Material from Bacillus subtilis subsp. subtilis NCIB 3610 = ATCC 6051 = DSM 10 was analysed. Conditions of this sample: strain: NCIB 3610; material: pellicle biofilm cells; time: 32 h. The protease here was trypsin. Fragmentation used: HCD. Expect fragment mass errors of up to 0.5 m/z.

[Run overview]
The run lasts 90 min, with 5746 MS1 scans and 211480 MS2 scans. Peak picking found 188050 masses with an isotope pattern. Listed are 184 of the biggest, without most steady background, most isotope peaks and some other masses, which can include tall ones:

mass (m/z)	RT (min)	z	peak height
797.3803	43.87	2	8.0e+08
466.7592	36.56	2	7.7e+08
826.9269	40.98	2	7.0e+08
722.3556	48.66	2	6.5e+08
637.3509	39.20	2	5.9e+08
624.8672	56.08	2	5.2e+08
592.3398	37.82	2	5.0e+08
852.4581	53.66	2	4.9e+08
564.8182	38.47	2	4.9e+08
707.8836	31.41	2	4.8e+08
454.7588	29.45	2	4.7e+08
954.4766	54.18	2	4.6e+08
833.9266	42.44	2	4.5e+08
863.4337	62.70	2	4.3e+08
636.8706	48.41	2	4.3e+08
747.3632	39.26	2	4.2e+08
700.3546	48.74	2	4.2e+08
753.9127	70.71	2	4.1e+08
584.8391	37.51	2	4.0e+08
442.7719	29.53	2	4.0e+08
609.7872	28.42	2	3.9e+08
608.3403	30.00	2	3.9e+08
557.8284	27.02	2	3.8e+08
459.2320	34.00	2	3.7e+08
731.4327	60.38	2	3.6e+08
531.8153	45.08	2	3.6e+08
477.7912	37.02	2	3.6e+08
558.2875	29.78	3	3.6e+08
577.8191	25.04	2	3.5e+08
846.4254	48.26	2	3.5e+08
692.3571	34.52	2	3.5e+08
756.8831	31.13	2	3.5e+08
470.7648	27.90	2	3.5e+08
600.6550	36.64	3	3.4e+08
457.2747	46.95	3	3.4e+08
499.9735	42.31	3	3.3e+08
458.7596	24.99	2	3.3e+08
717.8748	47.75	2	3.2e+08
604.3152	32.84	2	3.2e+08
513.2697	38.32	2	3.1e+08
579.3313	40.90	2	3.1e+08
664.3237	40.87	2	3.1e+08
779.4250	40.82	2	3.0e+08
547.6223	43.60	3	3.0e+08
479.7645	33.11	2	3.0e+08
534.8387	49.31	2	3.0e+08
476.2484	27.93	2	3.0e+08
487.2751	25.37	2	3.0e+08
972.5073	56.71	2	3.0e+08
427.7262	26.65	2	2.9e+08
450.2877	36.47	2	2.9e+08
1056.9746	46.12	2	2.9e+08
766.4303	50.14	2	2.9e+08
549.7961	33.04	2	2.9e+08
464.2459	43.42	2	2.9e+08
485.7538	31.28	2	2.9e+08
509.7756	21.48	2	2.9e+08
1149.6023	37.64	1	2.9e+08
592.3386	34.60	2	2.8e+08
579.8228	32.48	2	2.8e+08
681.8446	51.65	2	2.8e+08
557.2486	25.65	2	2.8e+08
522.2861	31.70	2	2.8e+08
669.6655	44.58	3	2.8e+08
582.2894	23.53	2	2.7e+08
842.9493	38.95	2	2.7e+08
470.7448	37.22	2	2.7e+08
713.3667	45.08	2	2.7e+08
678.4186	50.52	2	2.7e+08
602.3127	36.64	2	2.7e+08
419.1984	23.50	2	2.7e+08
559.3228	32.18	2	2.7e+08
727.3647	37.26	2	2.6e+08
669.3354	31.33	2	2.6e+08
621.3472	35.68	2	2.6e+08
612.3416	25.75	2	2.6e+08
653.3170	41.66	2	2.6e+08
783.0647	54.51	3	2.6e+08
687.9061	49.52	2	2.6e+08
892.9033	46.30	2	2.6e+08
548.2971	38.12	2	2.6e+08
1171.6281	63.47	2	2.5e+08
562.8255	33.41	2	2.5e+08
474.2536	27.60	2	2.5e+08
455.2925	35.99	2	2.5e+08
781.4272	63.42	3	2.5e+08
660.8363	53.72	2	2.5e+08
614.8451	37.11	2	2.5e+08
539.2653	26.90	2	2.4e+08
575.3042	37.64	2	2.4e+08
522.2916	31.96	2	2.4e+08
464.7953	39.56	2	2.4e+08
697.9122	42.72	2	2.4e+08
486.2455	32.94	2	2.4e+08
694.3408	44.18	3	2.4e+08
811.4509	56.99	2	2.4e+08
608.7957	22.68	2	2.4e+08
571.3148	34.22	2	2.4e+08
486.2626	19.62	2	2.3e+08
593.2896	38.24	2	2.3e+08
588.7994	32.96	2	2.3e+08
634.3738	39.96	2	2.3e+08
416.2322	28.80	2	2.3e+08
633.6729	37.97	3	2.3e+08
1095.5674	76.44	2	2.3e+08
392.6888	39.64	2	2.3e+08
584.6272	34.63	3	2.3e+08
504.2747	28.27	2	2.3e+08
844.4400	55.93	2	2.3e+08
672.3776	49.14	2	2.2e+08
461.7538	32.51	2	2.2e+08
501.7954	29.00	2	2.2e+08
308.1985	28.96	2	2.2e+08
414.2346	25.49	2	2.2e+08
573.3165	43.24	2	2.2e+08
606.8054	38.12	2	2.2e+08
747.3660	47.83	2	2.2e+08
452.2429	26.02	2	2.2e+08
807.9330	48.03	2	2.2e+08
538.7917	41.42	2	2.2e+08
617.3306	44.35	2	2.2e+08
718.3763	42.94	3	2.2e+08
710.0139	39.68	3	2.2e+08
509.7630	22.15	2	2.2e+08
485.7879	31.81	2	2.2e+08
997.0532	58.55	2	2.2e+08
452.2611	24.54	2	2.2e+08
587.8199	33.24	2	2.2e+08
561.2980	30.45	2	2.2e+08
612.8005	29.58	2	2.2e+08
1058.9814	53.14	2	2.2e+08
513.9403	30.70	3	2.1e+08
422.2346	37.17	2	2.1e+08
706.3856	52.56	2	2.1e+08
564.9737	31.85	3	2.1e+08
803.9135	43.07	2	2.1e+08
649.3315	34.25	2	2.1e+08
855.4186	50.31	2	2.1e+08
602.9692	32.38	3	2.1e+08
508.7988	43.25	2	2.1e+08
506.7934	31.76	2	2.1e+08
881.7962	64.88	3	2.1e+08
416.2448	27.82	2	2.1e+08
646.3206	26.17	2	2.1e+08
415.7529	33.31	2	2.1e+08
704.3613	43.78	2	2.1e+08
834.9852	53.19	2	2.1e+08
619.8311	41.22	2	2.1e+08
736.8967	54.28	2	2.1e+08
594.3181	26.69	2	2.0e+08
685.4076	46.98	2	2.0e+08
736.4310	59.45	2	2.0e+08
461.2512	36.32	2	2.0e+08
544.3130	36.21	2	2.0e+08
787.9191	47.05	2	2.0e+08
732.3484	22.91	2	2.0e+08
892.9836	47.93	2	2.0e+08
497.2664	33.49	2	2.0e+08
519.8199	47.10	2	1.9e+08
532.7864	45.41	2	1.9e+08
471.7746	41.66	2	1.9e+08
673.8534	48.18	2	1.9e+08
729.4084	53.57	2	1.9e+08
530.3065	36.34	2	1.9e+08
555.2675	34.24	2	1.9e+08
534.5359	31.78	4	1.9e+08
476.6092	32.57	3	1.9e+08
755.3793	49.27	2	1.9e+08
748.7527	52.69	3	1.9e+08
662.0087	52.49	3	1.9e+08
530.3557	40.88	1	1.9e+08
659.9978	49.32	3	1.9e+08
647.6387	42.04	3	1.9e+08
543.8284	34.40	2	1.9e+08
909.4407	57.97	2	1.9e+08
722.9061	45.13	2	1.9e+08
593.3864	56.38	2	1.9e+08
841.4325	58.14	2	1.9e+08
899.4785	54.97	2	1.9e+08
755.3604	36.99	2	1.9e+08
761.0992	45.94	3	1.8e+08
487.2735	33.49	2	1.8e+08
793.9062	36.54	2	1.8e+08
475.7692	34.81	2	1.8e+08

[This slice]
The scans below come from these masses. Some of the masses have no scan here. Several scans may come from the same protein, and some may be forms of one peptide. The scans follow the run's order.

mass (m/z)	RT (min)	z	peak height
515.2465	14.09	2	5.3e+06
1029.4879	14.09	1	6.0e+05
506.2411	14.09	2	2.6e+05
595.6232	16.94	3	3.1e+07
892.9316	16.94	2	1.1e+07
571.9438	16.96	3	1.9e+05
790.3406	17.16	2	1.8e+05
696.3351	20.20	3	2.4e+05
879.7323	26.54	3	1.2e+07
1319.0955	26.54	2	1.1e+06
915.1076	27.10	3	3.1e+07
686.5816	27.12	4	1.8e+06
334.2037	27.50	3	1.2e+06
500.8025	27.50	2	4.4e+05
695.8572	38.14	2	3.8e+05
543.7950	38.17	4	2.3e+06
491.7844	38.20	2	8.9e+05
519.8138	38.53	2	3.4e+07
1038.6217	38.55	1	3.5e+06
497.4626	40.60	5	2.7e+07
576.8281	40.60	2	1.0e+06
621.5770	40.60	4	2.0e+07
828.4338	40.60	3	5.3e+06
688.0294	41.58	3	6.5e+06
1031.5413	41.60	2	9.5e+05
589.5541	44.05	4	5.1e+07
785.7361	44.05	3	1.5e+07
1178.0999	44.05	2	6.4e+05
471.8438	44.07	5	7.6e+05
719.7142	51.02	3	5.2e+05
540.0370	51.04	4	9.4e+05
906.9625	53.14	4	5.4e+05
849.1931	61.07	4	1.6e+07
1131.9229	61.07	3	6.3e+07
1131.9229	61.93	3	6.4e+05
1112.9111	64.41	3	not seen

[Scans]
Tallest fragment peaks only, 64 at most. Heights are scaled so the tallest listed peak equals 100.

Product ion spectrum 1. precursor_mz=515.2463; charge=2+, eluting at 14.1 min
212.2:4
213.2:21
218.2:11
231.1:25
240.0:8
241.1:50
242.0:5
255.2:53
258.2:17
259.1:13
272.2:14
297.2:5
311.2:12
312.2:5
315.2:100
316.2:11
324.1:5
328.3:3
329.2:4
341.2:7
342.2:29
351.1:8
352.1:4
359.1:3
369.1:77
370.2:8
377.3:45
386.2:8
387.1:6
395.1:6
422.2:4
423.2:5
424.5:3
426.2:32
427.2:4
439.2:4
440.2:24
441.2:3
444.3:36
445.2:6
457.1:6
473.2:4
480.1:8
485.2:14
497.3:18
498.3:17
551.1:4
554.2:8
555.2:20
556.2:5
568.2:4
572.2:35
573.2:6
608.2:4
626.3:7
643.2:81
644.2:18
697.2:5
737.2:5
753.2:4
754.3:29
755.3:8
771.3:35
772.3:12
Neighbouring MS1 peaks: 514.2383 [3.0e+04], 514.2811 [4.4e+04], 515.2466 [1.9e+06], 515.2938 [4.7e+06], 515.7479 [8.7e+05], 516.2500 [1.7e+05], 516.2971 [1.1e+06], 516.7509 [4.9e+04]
Explained peaks:
218.2	y2
231.1	a2
241.1	b2-H2O
297.2	y3-H2O
315.2	y3
359.1	a3
369.1	b3-H2O
386.2	y7++
440.2	b4-H2O
444.3	y4
445.2	y4 isotope
555.2	y5-NH3
556.2	y5-NH3 isotope
568.2	b5-H2O
572.2	y5
573.2	y5 isotope
626.3	y6-NH3
643.2	y6
644.2	y6 isotope
697.2	b6-H2O
754.3	y7-NH3
755.3	y7-NH3 isotope
771.3	y7
772.3	y7 isotope
Potential peptides:
#1 EEQAQEPAK (high)

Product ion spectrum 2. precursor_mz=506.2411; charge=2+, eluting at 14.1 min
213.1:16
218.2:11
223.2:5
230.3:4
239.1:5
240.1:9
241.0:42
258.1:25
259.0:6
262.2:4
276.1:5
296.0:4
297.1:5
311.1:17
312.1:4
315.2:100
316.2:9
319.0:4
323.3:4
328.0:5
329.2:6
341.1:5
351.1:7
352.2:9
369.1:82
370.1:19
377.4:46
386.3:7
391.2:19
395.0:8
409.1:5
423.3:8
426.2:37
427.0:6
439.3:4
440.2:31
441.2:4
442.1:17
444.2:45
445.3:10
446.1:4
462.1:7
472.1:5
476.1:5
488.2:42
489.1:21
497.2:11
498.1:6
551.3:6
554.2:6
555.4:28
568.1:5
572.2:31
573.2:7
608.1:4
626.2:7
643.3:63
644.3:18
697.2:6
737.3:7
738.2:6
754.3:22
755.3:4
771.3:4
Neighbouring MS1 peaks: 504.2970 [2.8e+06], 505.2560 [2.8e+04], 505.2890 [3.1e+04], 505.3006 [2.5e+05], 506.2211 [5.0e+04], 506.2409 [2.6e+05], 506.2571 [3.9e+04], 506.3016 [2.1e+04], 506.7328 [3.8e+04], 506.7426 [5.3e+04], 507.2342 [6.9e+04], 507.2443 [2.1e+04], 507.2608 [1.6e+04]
Relative to scan 1, the neutral mass is about 18.01 Da lighter. The peaks in common include scan 1's y2, y3, y4, y5, y6 and y7.
Explained peaks:
213.1	a2
218.2	y2
241.0	b2
315.2	y3
341.1	a3
351.1	b3-H2O
352.2	b3-NH3
369.1	b3
370.1	b3 isotope
440.2	b4
441.2	b4 isotope
442.1	y8++
444.2	y4
445.3	y4 isotope
497.2	parent-H2O++
551.3	b5-NH3
554.2	y5-H2O
568.1	b5
572.2	y5
573.2	y5 isotope
643.3	y6
644.3	y6 isotope
697.2	b6
754.3	y7-NH3
755.3	y7-NH3 isotope
771.3	y7
Potential peptides:
#1 EE[Dehydrated]QAQEPAK (low)
#2 E[Dehydrated]EQAQEPAK (very low)
Same sequence; the site is what is uncertain.

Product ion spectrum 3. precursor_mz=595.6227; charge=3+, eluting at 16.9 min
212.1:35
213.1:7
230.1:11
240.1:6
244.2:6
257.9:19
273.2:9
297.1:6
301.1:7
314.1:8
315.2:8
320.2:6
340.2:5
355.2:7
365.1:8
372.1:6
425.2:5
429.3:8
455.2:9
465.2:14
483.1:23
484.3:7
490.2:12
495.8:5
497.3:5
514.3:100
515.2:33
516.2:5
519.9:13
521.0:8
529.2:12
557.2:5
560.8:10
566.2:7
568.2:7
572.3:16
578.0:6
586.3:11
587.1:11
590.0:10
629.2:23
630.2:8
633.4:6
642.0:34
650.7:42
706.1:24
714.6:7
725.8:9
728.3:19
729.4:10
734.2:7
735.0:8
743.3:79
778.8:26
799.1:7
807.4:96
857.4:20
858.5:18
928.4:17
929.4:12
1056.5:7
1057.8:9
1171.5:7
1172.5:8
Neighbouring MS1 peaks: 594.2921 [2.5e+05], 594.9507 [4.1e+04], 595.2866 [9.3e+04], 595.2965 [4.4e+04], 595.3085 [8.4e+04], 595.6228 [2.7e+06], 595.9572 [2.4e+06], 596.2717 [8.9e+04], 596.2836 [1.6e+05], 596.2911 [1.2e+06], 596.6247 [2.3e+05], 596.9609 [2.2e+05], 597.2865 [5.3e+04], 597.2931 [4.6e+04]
Explained peaks:
212.1	b3-H2O
230.1	b3
301.1	b4
340.2	b5-H2O
365.1	b8++
465.2	y8++ or b10++
497.3	y4-NH3
514.3	y4
515.2	y4 isotope
529.2	b11++ or y9++
586.3	y10++ or a7
590.0	parent-H2O+++
629.2	y5
630.2	y5 isotope
650.7	y11++
714.6	y12++
728.3	y6
729.4	y6 isotope
743.3	y13++
778.8	y14++
807.4	y15++
928.4	y8 or b10
1056.5	y9
1171.5	y10
Potential peptides:
#1 ATGAGQQDQAEVDPNKR (high)

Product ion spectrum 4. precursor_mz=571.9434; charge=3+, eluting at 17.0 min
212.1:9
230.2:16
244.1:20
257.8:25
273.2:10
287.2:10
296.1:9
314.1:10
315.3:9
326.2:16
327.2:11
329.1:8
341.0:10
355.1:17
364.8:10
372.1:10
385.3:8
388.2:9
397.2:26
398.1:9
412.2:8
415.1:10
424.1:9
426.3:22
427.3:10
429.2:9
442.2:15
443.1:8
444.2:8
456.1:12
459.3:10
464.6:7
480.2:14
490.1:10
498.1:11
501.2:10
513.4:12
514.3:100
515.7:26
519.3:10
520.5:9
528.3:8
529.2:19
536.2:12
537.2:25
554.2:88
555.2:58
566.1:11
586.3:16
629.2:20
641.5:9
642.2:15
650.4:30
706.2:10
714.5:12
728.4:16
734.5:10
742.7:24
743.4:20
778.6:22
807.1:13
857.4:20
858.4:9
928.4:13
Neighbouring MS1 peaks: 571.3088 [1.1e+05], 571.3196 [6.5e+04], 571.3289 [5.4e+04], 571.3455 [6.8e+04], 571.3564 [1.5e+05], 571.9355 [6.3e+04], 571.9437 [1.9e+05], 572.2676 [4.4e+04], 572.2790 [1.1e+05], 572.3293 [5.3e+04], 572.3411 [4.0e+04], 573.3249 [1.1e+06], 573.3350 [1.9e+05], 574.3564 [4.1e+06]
Against scan 3, this peptide measures about 71.04 Da lighter. The two peak together, so the shorter may have broken off the longer in the ion source. Recurring here: scan 3's y4, y5, y6, y11++, y12++, y14++ and y15++.
Explained peaks:
287.2	b4
364.8	y6++
397.2	b5-H2O
415.1	b5
429.2	b9++ or y7++
464.6	y8++
514.3	y4
566.1	parent-H2O+++
586.3	y10++
629.2	y5
650.4	y11++
714.5	y12++
728.4	y6
778.6	y14++
807.1	y15++
857.4	y7 or b9
928.4	y8
Potential peptides:
#1 TGAGQQDQAEVDPNKR (high)

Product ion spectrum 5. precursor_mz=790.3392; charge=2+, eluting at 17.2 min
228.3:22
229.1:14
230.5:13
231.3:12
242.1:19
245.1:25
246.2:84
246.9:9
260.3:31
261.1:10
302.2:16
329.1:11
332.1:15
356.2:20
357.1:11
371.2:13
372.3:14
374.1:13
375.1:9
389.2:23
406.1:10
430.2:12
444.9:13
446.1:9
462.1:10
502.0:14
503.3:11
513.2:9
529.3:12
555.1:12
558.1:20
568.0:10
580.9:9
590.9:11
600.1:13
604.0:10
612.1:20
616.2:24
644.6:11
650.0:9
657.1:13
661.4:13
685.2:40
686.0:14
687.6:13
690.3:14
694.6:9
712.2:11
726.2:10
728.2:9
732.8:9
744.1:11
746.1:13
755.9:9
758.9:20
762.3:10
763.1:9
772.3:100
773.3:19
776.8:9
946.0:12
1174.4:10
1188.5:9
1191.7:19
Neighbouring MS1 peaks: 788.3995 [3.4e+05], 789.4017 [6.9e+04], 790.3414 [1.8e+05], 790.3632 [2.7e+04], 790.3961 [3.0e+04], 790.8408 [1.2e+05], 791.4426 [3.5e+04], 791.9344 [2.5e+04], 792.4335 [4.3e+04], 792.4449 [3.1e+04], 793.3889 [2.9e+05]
Explained peaks:
242.1	b3-H2O
246.2	y2
260.3	b3
356.2	y3-H2O
371.2	b4-H2O
374.1	y3
389.2	b4
1188.5	b12-H2O
1191.7	y11
Potential peptides:
#1 GSDESDDAKTEAQVQ (high)

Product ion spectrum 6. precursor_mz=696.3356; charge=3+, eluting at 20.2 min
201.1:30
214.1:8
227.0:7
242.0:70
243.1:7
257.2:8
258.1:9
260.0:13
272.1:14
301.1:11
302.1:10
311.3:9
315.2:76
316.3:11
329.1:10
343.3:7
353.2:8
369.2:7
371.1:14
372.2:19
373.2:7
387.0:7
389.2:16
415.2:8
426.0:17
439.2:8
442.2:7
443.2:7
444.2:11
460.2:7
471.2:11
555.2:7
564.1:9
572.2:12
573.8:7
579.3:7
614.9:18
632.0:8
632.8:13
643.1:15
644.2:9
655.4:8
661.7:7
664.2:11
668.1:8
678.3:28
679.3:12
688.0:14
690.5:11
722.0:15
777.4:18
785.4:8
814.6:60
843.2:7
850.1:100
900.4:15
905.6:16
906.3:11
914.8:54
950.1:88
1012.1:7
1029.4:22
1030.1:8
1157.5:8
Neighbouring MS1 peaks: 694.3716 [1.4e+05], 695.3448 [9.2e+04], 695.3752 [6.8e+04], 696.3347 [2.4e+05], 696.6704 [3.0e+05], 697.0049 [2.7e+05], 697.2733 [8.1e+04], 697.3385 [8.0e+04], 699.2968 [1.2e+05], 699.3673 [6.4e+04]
Compared with scan 1, the neutral mass is about 1057.51 Da heavier. The peaks in common include scan 1's y3, y4 and y5. Shifted by that mass, divided by the ion's charge: scan 1's y7++ to 914.8 (y17++ here).
Explained peaks:
242.0	b3-H2O
260.0	b3
315.2	y3
371.1	b4-H2O
389.2	b4
442.2	b5-H2O
444.2	y4
460.2	b5
555.2	y5-NH3
572.2	y5
579.3	y10++
614.9	y11++
655.4	y12-H2O++
664.2	y12++
690.5	parent-H2O+++
722.0	y13++
814.6	y15++
850.1	y16++
900.4	y8
914.8	y17++
950.1	y18++
1029.4	y9
1157.5	y10
Potential peptides:
#1 STAEAGQDVAKEEQAQEPAK (high)

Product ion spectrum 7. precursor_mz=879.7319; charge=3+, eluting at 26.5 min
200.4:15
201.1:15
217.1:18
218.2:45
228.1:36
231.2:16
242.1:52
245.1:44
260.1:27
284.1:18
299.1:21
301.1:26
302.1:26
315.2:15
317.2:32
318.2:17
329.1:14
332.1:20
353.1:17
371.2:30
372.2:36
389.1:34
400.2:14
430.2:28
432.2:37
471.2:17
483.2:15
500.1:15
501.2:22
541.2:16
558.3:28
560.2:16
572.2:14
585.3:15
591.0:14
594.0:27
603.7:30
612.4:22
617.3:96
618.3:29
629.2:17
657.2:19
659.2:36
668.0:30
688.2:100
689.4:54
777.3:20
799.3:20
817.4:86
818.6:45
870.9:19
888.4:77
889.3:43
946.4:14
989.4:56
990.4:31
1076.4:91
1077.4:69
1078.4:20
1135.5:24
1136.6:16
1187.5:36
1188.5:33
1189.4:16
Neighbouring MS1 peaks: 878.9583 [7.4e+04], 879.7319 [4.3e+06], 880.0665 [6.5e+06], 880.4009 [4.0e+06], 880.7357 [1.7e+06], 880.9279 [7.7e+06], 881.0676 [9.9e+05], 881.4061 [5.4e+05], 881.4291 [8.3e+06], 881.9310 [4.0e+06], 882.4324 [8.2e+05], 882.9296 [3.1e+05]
Explained peaks:
201.1	y2-NH3
218.2	y2
260.1	b3
299.1	y3-H2O
317.2	y3
371.2	b4-H2O
389.1	b4
432.2	y4
560.2	y5
591.0	b6
603.7	b12++
617.3	y6
618.3	y6 isotope
668.0	b13++
688.2	y7
689.4	y7 isotope
777.3	b8
817.4	y8
888.4	y9
889.3	y9 isotope
989.4	y10
990.4	y10 isotope
1076.4	y11
1077.4	y11 isotope
1135.5	b11
1136.6	b11 isotope
1187.5	y12-NH3
1188.5	y12-NH3 isotope
Potential peptides:
#1 GSDESDDAKTEAQVQSTAEAGQDVAK (high)

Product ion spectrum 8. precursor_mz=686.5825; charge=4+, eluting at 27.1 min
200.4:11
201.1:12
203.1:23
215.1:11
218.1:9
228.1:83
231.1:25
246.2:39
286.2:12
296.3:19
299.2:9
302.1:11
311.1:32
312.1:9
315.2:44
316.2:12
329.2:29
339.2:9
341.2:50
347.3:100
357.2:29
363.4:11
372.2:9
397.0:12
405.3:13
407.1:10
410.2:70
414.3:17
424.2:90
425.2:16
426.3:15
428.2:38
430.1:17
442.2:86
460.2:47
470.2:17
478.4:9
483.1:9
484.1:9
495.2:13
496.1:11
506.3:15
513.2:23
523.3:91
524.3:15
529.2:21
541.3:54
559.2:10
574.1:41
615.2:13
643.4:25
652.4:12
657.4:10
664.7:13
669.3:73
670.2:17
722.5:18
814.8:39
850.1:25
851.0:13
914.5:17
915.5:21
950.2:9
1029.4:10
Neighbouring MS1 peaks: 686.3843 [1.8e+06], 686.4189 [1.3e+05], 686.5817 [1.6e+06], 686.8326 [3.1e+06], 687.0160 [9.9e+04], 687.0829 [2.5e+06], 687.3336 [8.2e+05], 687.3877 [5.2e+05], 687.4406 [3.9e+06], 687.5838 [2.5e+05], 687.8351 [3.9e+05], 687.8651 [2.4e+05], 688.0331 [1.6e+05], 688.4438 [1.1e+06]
Against scan 6, this peptide measures about 656.32 Da heavier. Recurring here: that scan's y3, y9, y16++, y17++ and y18++.
Explained peaks:
201.1	y2-NH3
203.1	a2
218.1	y2
231.1	b2
302.1	b3
315.2	y3
430.1	b4
529.2	b5
643.4	y6
657.4	b6
814.8	y15++ or y23+++
850.1	y16++
914.5	y17++
950.2	y18++
1029.4	y9
Potential peptides:
#1 TEAQVQSTAEAGQDVAKEEQAQEPAK (high)

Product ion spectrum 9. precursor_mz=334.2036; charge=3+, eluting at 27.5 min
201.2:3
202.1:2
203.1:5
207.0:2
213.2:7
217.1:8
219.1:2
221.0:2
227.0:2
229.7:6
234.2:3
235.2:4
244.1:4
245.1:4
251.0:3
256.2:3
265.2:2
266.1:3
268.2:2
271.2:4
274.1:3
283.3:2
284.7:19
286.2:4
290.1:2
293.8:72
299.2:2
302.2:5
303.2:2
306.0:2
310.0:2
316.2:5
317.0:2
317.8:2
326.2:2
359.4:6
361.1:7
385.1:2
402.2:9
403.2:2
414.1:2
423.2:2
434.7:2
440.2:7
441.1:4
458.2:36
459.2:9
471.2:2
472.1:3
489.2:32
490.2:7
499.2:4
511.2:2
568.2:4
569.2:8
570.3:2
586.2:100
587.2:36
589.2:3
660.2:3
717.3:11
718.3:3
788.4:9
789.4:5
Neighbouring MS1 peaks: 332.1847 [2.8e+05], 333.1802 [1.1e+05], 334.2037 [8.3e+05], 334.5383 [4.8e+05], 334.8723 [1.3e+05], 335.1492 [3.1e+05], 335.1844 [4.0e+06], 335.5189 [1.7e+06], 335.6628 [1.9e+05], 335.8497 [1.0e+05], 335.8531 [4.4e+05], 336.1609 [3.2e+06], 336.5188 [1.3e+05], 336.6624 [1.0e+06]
Explained peaks:
213.2	b2
245.1	y4++
266.1	b3-H2O
284.7	y5-H2O++
293.8	y5++
402.2	y3
403.2	y3 isotope
489.2	y4
490.2	y4 isotope
569.2	y5-NH3
570.3	y5-NH3 isotope
586.2	y5
587.2	y5 isotope
717.3	y6
718.3	y6 isotope
788.4	y7
789.4	y7 isotope
Potential peptides:
#1 VIAMPSVRK (high)

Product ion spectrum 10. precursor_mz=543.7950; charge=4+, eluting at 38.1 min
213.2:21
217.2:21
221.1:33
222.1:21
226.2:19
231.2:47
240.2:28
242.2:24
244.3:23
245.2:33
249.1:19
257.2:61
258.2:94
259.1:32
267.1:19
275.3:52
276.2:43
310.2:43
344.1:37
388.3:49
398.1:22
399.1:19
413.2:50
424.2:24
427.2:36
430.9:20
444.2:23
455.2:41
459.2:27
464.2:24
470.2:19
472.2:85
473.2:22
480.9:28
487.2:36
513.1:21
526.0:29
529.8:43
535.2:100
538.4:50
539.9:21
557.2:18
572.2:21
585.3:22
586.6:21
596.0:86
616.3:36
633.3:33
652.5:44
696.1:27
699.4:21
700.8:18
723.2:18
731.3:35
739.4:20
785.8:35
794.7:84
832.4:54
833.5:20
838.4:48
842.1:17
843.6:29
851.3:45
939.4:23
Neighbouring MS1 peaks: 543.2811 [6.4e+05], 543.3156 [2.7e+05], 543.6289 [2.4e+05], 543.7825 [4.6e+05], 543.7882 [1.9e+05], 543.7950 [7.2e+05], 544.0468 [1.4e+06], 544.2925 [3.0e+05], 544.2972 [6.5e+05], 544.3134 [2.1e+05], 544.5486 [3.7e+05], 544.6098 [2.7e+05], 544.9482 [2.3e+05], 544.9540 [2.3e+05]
Explained peaks:
244.3	y4++
388.3	y3
444.2	a4
470.2	y4-NH3
472.2	b4
473.2	b4 isotope
480.9	y8++
487.2	y4
538.4	y9++
585.3	b5
596.0	y10++
616.3	y5
633.3	y17+++ or b17+++
652.5	y11++
696.1	y12++
699.4	b6
731.3	y6
794.7	y14++
832.4	y7
833.5	y7 isotope
843.6	b15++
Potential peptides:
#1 KFPVLNT[Dehydrated]SIDDKTDEVIQK (low)
#2 KFPVLNTS[Dehydrated]IDDKTDEVIQK (very low)
#3 KFPVLNTSID[Dehydrated]DKTDEVIQK (very low)
Same sequence; the site is what is uncertain.

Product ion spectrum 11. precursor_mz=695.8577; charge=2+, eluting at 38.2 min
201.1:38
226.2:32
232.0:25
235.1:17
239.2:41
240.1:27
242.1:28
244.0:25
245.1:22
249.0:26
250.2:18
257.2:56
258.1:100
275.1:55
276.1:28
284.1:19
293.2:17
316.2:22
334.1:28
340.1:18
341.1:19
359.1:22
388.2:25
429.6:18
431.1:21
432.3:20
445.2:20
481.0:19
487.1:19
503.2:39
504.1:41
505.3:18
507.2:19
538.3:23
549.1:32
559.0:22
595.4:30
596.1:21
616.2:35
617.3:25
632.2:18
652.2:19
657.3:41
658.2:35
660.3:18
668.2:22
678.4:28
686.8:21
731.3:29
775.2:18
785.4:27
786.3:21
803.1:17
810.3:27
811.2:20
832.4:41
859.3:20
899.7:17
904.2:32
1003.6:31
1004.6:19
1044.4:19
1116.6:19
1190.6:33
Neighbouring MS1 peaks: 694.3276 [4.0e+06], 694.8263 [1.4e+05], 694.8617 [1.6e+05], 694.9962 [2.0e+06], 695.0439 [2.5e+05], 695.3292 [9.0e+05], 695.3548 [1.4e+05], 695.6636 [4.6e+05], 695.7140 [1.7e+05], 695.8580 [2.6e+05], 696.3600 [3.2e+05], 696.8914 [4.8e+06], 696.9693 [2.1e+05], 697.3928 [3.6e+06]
Explained peaks:
201.1	b2
257.2	y2-H2O
258.1	y2-NH3
275.1	y2
316.2	b3
388.2	y3
431.1	b4
481.0	y8++
538.3	y9++
596.1	y10++
616.2	y5
660.3	b6
686.8	parent-H2O++
731.3	y6
832.4	y7
1116.6	b10
1190.6	y10
Potential peptides:
#1 SIDDKTDEVIQK (high)

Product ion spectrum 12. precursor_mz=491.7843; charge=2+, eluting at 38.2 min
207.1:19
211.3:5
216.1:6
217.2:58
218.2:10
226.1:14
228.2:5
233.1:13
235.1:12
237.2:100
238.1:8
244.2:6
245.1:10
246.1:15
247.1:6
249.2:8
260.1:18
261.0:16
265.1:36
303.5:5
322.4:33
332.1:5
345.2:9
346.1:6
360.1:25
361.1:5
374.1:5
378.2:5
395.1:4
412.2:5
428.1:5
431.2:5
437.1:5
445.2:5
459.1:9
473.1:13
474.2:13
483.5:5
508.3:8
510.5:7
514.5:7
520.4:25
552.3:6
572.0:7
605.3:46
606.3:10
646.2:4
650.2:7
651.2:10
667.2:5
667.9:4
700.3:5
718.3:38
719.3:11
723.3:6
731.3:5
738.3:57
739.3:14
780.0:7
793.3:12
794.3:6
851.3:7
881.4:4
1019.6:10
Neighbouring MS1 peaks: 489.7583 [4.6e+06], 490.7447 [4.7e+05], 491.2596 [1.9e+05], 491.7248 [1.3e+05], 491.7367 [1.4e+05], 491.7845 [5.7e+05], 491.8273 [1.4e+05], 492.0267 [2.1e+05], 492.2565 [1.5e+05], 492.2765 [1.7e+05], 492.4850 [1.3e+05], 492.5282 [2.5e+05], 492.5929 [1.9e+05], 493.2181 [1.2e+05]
Explained peaks:
228.2	y2-H2O
237.2	a2
246.1	y2
265.1	b2
345.2	y3
360.1	b3-H2O
361.1	b3-H2O isotope
378.2	b3
508.3	y4
605.3	y5
606.3	y5 isotope
718.3	y6
881.4	y7
Potential peptides:
#1 TYLPYVVK (high)

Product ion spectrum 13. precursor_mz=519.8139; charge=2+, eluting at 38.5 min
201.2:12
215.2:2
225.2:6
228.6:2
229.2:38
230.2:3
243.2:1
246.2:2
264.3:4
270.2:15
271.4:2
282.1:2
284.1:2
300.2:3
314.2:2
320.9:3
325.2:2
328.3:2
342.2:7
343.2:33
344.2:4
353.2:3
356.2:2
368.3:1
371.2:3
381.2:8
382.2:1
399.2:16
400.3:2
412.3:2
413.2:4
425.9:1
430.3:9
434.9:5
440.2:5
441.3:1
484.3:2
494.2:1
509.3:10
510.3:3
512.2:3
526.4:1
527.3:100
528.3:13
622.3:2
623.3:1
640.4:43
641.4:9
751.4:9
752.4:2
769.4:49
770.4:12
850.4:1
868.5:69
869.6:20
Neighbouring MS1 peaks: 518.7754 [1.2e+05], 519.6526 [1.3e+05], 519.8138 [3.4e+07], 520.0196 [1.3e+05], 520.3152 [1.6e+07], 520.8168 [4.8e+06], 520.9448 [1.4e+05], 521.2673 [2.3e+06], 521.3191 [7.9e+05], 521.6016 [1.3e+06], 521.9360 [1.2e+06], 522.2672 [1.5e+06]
Explained peaks:
246.2	y2
264.3	y5++
270.2	b3
320.9	y6++
325.2	y3-H2O
343.2	y3
371.2	a4
381.2	b4-H2O
382.2	b4-H2O isotope
399.2	b4
400.3	b4 isotope
413.2	y4-NH3
430.3	y4
434.9	y8++
509.3	y5-H2O
512.2	b5
527.3	y5
528.3	y5 isotope
622.3	y6-H2O
640.4	y6
641.4	y6 isotope
751.4	y7-H2O
769.4	y7
770.4	y7 isotope
868.5	y8
869.6	y8 isotope
Potential peptides:
#1 AVVEIPSPVK (high)

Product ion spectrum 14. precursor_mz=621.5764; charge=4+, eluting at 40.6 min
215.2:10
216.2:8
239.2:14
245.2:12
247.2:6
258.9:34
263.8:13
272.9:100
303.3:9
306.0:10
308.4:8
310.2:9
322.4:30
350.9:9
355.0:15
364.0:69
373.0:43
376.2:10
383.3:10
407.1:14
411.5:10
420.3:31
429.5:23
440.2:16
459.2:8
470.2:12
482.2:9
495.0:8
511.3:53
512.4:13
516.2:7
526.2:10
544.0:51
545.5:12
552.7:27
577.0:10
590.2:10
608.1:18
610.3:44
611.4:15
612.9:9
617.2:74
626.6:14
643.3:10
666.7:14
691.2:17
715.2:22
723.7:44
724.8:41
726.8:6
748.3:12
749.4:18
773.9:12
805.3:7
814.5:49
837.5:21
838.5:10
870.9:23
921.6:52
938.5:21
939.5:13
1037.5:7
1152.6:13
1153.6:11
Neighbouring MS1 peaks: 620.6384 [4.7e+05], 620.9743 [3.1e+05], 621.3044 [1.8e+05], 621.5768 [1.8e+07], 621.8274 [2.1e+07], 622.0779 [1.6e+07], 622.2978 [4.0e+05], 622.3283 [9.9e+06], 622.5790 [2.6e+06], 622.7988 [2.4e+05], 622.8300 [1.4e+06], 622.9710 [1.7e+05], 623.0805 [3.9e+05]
Explained peaks:
239.2	b2
247.2	y4-H2O++
272.9	b5++
303.3	y2
310.2	b3
322.4	b6++
373.0	b7++
407.1	b4
429.5	b8++
440.2	y3
495.0	b9++
511.3	y4
512.4	y4 isotope
526.2	b5-H2O
577.0	y10++
610.3	y5
611.4	y5 isotope
626.6	y11++
643.3	b6
723.7	b13++
748.3	y13++
837.5	y7
838.5	y7 isotope
870.9	y15++
938.5	y8
939.5	y8 isotope
1037.5	y9
1152.6	y10
1153.6	y10 isotope
Potential peptides:
#1 HTAPHVTLMDEVDVTNLVAHRK (high)

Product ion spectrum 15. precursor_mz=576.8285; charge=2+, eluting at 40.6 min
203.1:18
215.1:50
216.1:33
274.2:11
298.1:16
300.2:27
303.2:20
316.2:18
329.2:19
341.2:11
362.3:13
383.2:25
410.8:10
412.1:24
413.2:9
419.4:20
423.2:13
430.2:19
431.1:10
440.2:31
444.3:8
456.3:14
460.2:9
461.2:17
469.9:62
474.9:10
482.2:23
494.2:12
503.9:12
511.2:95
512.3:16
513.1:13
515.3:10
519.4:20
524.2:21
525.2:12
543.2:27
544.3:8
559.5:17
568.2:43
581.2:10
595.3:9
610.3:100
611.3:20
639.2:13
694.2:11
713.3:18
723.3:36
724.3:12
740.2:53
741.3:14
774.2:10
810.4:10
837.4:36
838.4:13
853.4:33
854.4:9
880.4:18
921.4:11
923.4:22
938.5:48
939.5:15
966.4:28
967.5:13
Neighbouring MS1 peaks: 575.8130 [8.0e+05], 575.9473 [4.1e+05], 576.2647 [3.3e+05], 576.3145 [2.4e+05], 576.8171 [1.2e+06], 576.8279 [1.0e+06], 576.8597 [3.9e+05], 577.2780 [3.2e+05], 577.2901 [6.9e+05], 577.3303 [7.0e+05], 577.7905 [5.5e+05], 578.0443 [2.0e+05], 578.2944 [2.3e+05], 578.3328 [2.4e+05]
Relative to scan 14, this peptide measures about 1330.63 Da lighter. The two peak together, so the shorter may have broken off the longer in the ion source. Recurring here: that scan's y2, y3, y4, y5, y7 and y8.
Explained peaks:
215.1	b2
298.1	b3-H2O
303.2	y2
316.2	b3
362.3	y6++
412.1	b4-H2O
419.4	y7++
423.2	y3-NH3
430.2	b4
440.2	y3
469.9	y8++
494.2	y4-NH3
511.2	y4
512.3	y4 isotope
519.4	y9++
543.2	b5
544.3	b5 isotope
568.2	parent-H2O++
610.3	y5
611.3	y5 isotope
713.3	b7
723.3	y6
724.3	y6 isotope
837.4	y7
838.4	y7 isotope
938.5	y8
939.5	y8 isotope
Potential peptides:
#1 DVTNLVAHRK (high)

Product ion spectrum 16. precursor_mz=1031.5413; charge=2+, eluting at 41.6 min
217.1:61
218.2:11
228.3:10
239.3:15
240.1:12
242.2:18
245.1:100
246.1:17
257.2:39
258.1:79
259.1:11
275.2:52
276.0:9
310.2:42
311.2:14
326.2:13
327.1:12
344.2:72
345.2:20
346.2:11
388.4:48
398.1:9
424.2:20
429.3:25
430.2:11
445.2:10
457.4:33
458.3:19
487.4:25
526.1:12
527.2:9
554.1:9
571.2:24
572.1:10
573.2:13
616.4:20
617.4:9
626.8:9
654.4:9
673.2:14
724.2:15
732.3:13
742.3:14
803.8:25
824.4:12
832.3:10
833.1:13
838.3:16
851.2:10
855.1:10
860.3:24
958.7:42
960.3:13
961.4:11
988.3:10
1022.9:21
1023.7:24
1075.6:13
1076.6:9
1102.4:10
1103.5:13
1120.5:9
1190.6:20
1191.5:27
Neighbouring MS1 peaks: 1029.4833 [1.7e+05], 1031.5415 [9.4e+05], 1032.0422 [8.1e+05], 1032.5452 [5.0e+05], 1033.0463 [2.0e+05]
Relative to scan 11, this peptide measures about 671.37 Da heavier. Shared peaks include that scan's y2, y3, y5 and y10.
Explained peaks:
217.1	a2
245.1	b2
257.2	y2-H2O
258.1	y2-NH3
275.2	y2
326.2	b3-H2O
344.2	b3
388.4	y3
429.3	a4
457.4	b4
487.4	y4
616.4	y5
617.4	y5 isotope
654.4	b6-H2O
1075.6	y9
1076.6	y9 isotope
1190.6	y10
Potential peptides:
#1 FPVLNTSIDDKTDEVIQK (high)

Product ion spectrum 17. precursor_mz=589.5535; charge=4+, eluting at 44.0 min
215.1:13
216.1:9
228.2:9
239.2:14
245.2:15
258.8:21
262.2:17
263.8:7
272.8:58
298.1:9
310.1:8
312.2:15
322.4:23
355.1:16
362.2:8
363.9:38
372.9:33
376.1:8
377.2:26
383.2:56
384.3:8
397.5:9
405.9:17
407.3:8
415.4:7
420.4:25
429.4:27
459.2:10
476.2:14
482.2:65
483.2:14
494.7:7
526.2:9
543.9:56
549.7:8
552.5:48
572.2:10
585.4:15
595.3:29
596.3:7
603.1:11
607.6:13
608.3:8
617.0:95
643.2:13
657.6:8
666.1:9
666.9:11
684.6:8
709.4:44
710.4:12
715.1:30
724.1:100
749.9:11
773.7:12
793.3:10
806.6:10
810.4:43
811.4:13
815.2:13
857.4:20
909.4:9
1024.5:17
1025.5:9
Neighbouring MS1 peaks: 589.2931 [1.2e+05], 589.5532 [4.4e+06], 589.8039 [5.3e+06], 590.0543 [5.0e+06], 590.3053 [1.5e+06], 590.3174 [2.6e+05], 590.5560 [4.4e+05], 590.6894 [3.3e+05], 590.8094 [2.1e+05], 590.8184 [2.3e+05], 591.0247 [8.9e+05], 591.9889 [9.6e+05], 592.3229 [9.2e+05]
Compared with scan 14, this peptide measures about 128.09 Da lighter. Recurring here: that scan's b3, b4, b5++, b6, b7++, b8++, b9++ and b13++. Moved by the same mass: that scan's y3 to 312.2 (y2 here), y4 to 383.2 (y3 here), y5 to 482.2 (y4 here), y7 to 709.4 (y6 here), y8 to 810.4 (y7 here).
Explained peaks:
239.2	b2
272.8	b5++
298.1	y5++
310.1	b3
312.2	y2
372.9	b7++
383.2	y3
384.3	y3 isotope
407.3	b4
429.4	b8++
482.2	y4
483.2	y4 isotope
494.7	b9++
526.2	b5-H2O
552.5	b10++
595.3	y5
596.3	y5 isotope
617.0	b11++
643.2	b6
684.6	y12++
709.4	y6
710.4	y6 isotope
724.1	b13++
749.9	y13++
773.7	b14++
806.6	y14++
810.4	y7
811.4	y7 isotope
857.4	b8
909.4	y8
1024.5	y9
1025.5	y9 isotope
Potential peptides:
#1 HTAPHVTLMDEVDVTNLVAHR (high)

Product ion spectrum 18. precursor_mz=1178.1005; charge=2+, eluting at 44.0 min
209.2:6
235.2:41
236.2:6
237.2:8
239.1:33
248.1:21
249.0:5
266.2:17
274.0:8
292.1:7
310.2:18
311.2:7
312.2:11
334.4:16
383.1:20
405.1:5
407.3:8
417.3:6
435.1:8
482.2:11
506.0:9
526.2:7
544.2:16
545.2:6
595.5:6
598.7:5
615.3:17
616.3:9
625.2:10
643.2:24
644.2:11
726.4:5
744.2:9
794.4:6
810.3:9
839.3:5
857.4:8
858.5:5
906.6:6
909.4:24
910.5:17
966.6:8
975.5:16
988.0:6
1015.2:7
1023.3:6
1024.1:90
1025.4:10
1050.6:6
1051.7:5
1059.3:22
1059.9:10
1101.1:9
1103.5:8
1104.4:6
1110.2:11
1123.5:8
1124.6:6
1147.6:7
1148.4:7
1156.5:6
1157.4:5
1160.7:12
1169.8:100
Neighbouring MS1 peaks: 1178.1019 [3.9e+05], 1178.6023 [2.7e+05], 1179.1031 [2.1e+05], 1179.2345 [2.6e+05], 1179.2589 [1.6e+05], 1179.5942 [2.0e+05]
Same neutral mass as scan 17, in a different charge state and at about the same time. Shared peaks include that scan's b6, b8, y2, y3, y4, y5, y7 and y8.
Explained peaks:
239.1	b2
292.1	b3-H2O
310.2	b3
312.2	y2
383.1	y3
407.3	b4
482.2	y4
526.2	b5-H2O
544.2	b5
545.2	b5 isotope
595.5	y5
615.3	a6
625.2	b6-H2O
643.2	b6
644.2	b6 isotope
726.4	b7-H2O
744.2	b7
810.3	y7
839.3	b8-H2O
857.4	b8
858.5	b8 isotope
906.6	y16++
909.4	y8
910.5	y8 isotope
1059.3	y19++
1103.5	b10
1104.4	b10 isotope
1123.5	y10
1124.6	y10 isotope
Potential peptides:
#1 HTAPHVTLMDEVDVTNLVAHR (high)

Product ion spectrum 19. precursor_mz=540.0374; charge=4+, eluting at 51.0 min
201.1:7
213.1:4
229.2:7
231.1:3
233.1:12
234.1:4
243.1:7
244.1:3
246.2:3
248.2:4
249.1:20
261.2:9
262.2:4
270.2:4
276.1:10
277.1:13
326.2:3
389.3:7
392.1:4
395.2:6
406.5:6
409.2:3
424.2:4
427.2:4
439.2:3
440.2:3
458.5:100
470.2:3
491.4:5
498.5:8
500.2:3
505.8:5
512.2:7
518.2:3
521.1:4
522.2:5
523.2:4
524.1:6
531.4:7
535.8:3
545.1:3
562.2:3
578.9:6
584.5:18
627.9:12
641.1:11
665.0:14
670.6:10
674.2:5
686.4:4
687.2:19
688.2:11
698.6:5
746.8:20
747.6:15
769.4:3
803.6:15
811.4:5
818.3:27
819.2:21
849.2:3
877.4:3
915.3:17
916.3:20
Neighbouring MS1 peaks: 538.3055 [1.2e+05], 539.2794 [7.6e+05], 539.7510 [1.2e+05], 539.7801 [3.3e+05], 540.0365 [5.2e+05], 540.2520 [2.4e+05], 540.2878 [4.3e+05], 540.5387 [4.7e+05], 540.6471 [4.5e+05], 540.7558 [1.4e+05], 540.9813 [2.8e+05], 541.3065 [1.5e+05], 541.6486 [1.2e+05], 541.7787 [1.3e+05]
Explained peaks:
246.2	y2
249.1	a2
277.1	b2
424.2	b3
491.4	y9++
584.5	y11++
627.9	y17+++
641.1	y12++
698.6	y13++
746.8	y14++
803.6	y15++
811.4	y7
877.4	b7
Potential peptides:
#1 FEFKLPDIGEGIHEGEIVK (high)

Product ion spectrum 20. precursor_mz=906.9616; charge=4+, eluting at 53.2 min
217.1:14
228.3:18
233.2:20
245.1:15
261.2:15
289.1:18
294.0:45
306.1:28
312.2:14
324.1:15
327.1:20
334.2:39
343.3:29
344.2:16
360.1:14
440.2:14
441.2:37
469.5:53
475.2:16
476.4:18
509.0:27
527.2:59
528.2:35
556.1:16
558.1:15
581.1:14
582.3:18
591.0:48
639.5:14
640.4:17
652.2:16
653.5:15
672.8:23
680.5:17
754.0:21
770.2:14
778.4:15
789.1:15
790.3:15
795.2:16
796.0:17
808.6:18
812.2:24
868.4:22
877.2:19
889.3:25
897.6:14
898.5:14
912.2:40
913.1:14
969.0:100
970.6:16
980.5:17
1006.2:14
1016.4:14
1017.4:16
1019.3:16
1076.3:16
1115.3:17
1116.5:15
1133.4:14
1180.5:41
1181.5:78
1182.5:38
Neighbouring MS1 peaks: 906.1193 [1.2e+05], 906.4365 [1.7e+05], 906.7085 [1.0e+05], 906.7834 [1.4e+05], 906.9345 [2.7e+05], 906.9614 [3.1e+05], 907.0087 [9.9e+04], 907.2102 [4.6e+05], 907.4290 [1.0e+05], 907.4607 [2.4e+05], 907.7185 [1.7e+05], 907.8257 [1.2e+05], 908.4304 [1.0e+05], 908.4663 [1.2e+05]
Explained peaks:
306.1	a2
334.2	b2
343.3	y3
509.0	b8++
527.2	y5
640.4	y6
680.5	b11++
795.2	b13++
812.2	y15++
868.4	y8
912.2	y17++
969.0	y18++
1016.4	b8
1115.3	b19++ or b9
1133.4	y21++
Potential peptides:
#1 WFVKPNDEVDEDDVLAEVQNDKAVVEIPSPVK at M+1 (medium)
#2 WFVKPNDEVDEDDVLAEVQN[Deamidated]DKAVVEIPSPVK (very low)
A deamidated peptide is hard to tell from a heavier isotope of the unmodified one.

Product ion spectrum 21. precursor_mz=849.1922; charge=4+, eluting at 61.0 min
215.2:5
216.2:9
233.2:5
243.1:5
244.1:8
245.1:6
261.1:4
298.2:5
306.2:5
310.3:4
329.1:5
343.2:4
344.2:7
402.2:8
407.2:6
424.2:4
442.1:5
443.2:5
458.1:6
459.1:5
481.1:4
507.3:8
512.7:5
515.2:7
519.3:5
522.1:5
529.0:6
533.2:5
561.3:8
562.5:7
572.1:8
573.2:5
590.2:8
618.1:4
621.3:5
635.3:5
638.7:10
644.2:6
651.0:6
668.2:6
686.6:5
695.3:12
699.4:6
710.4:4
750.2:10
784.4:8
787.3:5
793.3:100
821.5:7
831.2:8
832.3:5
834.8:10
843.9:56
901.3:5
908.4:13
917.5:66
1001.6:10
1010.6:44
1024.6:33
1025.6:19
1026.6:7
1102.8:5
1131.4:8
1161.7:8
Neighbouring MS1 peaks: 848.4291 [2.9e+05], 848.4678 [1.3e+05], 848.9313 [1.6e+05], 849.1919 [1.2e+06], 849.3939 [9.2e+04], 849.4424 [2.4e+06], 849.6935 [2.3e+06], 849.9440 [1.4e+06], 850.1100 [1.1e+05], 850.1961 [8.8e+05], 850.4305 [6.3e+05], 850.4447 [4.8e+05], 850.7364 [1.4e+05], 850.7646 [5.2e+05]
Explained peaks:
402.2	y4
515.2	y5
572.1	b6-H2O
590.2	b6
638.7	y12++
695.3	y13++
699.4	y7
787.3	b8-H2O
793.3	y15++
834.8	y16-NH3++ or y16-H2O++
843.9	y16++
901.3	b9-NH3
908.4	y17-NH3++ or y17-H2O++
917.5	y17++
1024.6	y10
1025.6	y10 isotope
1161.7	y11
Potential peptides:
#1 GASC[Carbamidomethyl]TITNIGSAGGQWFTPVINHPEVAILGIGR (fairly high)

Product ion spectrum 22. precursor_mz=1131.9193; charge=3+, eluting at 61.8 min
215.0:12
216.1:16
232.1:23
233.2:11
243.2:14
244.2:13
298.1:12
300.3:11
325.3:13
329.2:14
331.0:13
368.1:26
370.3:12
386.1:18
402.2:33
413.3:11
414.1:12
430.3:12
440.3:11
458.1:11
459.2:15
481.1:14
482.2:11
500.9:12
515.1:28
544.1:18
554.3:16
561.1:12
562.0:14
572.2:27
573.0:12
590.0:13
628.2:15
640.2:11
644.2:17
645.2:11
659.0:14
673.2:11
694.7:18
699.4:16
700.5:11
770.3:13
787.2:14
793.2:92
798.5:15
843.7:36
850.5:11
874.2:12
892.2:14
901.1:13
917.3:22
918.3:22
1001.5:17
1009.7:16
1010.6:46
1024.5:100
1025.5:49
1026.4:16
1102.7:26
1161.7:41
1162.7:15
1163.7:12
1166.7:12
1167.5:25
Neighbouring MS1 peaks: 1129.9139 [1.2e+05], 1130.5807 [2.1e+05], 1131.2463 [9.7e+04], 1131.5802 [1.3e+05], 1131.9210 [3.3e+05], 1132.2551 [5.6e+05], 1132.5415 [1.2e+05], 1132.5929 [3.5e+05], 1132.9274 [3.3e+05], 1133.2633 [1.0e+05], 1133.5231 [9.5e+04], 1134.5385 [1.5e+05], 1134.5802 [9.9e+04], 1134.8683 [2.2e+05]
The same neutral mass as scan 21, at another charge. Shared peaks include scan 21's y4, y5, y7, y10, y11, y15++, y16++ and y17++.
Explained peaks:
216.1	b3
232.1	y2
402.2	y4
515.1	y5
572.2	b6-H2O
573.0	b6-H2O isotope
699.4	y7
787.2	b8-H2O
793.2	y15++
798.5	y8
843.7	y16++
917.3	y17++
918.3	b9
1024.5	y10
1025.5	y10 isotope
1102.7	y20++
1161.7	y11
1162.7	y11 isotope
1166.7	y22++
Potential peptides:
#1 GASC[Carbamidomethyl]TITNIGSAGGQWFTPVINHPEVAILGIGR (high)

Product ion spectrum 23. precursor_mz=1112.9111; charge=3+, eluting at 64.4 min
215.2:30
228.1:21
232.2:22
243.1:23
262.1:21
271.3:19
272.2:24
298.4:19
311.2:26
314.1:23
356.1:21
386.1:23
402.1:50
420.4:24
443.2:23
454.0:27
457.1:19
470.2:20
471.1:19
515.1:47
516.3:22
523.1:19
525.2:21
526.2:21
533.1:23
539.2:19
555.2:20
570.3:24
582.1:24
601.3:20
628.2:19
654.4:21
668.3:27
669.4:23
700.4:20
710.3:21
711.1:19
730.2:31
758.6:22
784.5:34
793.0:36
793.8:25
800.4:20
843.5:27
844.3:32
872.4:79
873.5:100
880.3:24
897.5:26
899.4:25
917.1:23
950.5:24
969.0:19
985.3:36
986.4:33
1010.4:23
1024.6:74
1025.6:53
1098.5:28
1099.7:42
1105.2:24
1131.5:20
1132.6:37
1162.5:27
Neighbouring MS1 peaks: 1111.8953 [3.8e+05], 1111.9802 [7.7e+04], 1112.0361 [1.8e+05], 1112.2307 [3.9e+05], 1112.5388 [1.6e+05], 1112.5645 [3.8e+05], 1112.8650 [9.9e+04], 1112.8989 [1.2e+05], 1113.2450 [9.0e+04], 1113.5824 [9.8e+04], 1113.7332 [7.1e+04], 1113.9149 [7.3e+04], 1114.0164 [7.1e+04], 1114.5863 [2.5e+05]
Compared with scan 22, this peptide measures about 57.02 Da lighter. Shared peaks include scan 22's y2, y4, y5, y10, y15++, y16++ and y17++.
Explained peaks:
232.2	y2
402.1	y4
515.1	y5
533.1	b5
628.2	y6
730.2	b7-H2O
793.0	y15++
843.5	y16++
844.3	b8-NH3
917.1	y17++
1010.4	y18++
1024.6	y10
1025.6	y10 isotope
1131.5	y21++
1162.5	a13
Potential peptides:
#1 ASC[Carbamidomethyl]TITNIGSAGGQWFTPVINHPEVAILGIGR (fairly high)

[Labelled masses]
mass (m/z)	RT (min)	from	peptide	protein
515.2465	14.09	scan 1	EEQAQEPAK	pdhC
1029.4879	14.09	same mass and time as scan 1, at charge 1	EEQAQEPAK	pdhC
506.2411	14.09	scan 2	EE[Dehydrated]QAQEPAK (site uncertain)	pdhC
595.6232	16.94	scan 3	ATGAGQQDQAEVDPNKR	pdhC
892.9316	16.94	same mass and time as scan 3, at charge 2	ATGAGQQDQAEVDPNKR	pdhC
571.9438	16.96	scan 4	TGAGQQDQAEVDPNKR	pdhC
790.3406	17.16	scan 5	GSDESDDAKTEAQVQ	pdhC
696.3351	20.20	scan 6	STAEAGQDVAKEEQAQEPAK	pdhC
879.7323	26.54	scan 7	GSDESDDAKTEAQVQSTAEAGQDVAK	pdhC
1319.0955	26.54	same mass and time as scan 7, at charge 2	GSDESDDAKTEAQVQSTAEAGQDVAK	pdhC
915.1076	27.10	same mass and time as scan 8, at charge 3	TEAQVQSTAEAGQDVAKEEQAQEPAK	pdhC
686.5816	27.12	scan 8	TEAQVQSTAEAGQDVAKEEQAQEPAK	pdhC
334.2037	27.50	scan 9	VIAMPSVRK	pdhC
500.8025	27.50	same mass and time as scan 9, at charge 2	VIAMPSVRK	pdhC
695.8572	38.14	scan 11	SIDDKTDEVIQK	pdhC
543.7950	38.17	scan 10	KFPVLNT[Dehydrated]SIDDKTDEVIQK (site uncertain)	pdhC
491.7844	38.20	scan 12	TYLPYVVK	pdhC
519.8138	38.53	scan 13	AVVEIPSPVK	pdhC
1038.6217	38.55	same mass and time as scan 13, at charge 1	AVVEIPSPVK	pdhC
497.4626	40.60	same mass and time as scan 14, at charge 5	HTAPHVTLMDEVDVTNLVAHRK	pdhC
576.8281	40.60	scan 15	DVTNLVAHRK	pdhC
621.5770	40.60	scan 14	HTAPHVTLMDEVDVTNLVAHRK	pdhC
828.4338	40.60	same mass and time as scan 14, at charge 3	HTAPHVTLMDEVDVTNLVAHRK	pdhC
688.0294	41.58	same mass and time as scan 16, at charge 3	FPVLNTSIDDKTDEVIQK	pdhC
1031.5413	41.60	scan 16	FPVLNTSIDDKTDEVIQK	pdhC
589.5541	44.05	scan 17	HTAPHVTLMDEVDVTNLVAHR	pdhC
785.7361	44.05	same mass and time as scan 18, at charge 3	HTAPHVTLMDEVDVTNLVAHR	pdhC
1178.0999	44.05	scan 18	HTAPHVTLMDEVDVTNLVAHR	pdhC
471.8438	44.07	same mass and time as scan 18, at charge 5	HTAPHVTLMDEVDVTNLVAHR	pdhC
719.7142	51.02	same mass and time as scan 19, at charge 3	FEFKLPDIGEGIHEGEIVK	pdhC
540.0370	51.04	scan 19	FEFKLPDIGEGIHEGEIVK	pdhC
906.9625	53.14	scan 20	WFVKPNDEVDEDDVLAEVQNDKAVVEIPSPVK at M+1 (uncertain)	pdhC
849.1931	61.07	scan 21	GASC[Carbamidomethyl]TITNIGSAGGQWFTPVINHPEVAILGIGR	pdhC
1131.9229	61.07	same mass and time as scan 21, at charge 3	GASC[Carbamidomethyl]TITNIGSAGGQWFTPVINHPEVAILGIGR	pdhC
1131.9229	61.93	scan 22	GASC[Carbamidomethyl]TITNIGSAGGQWFTPVINHPEVAILGIGR	pdhC
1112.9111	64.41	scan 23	ASC[Carbamidomethyl]TITNIGSAGGQWFTPVINHPEVAILGIGR	pdhC

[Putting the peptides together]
- Scans 1, 2, 3, 4, 5, 6, 7, 8, 9, 10, 11, 12, 13, 14, 15, 16, 17, 18, 19, 20, 21, 22 and 23: 20 peptides of Dihydrolipoyllysine-residue acetyltransferase component of pyruvate dehydrogenase complex (pdhC, P21883). These scans cover residues 3-53, 88-148, 233-254, 268-275, 283-301 and 355-387 of its 442 residues.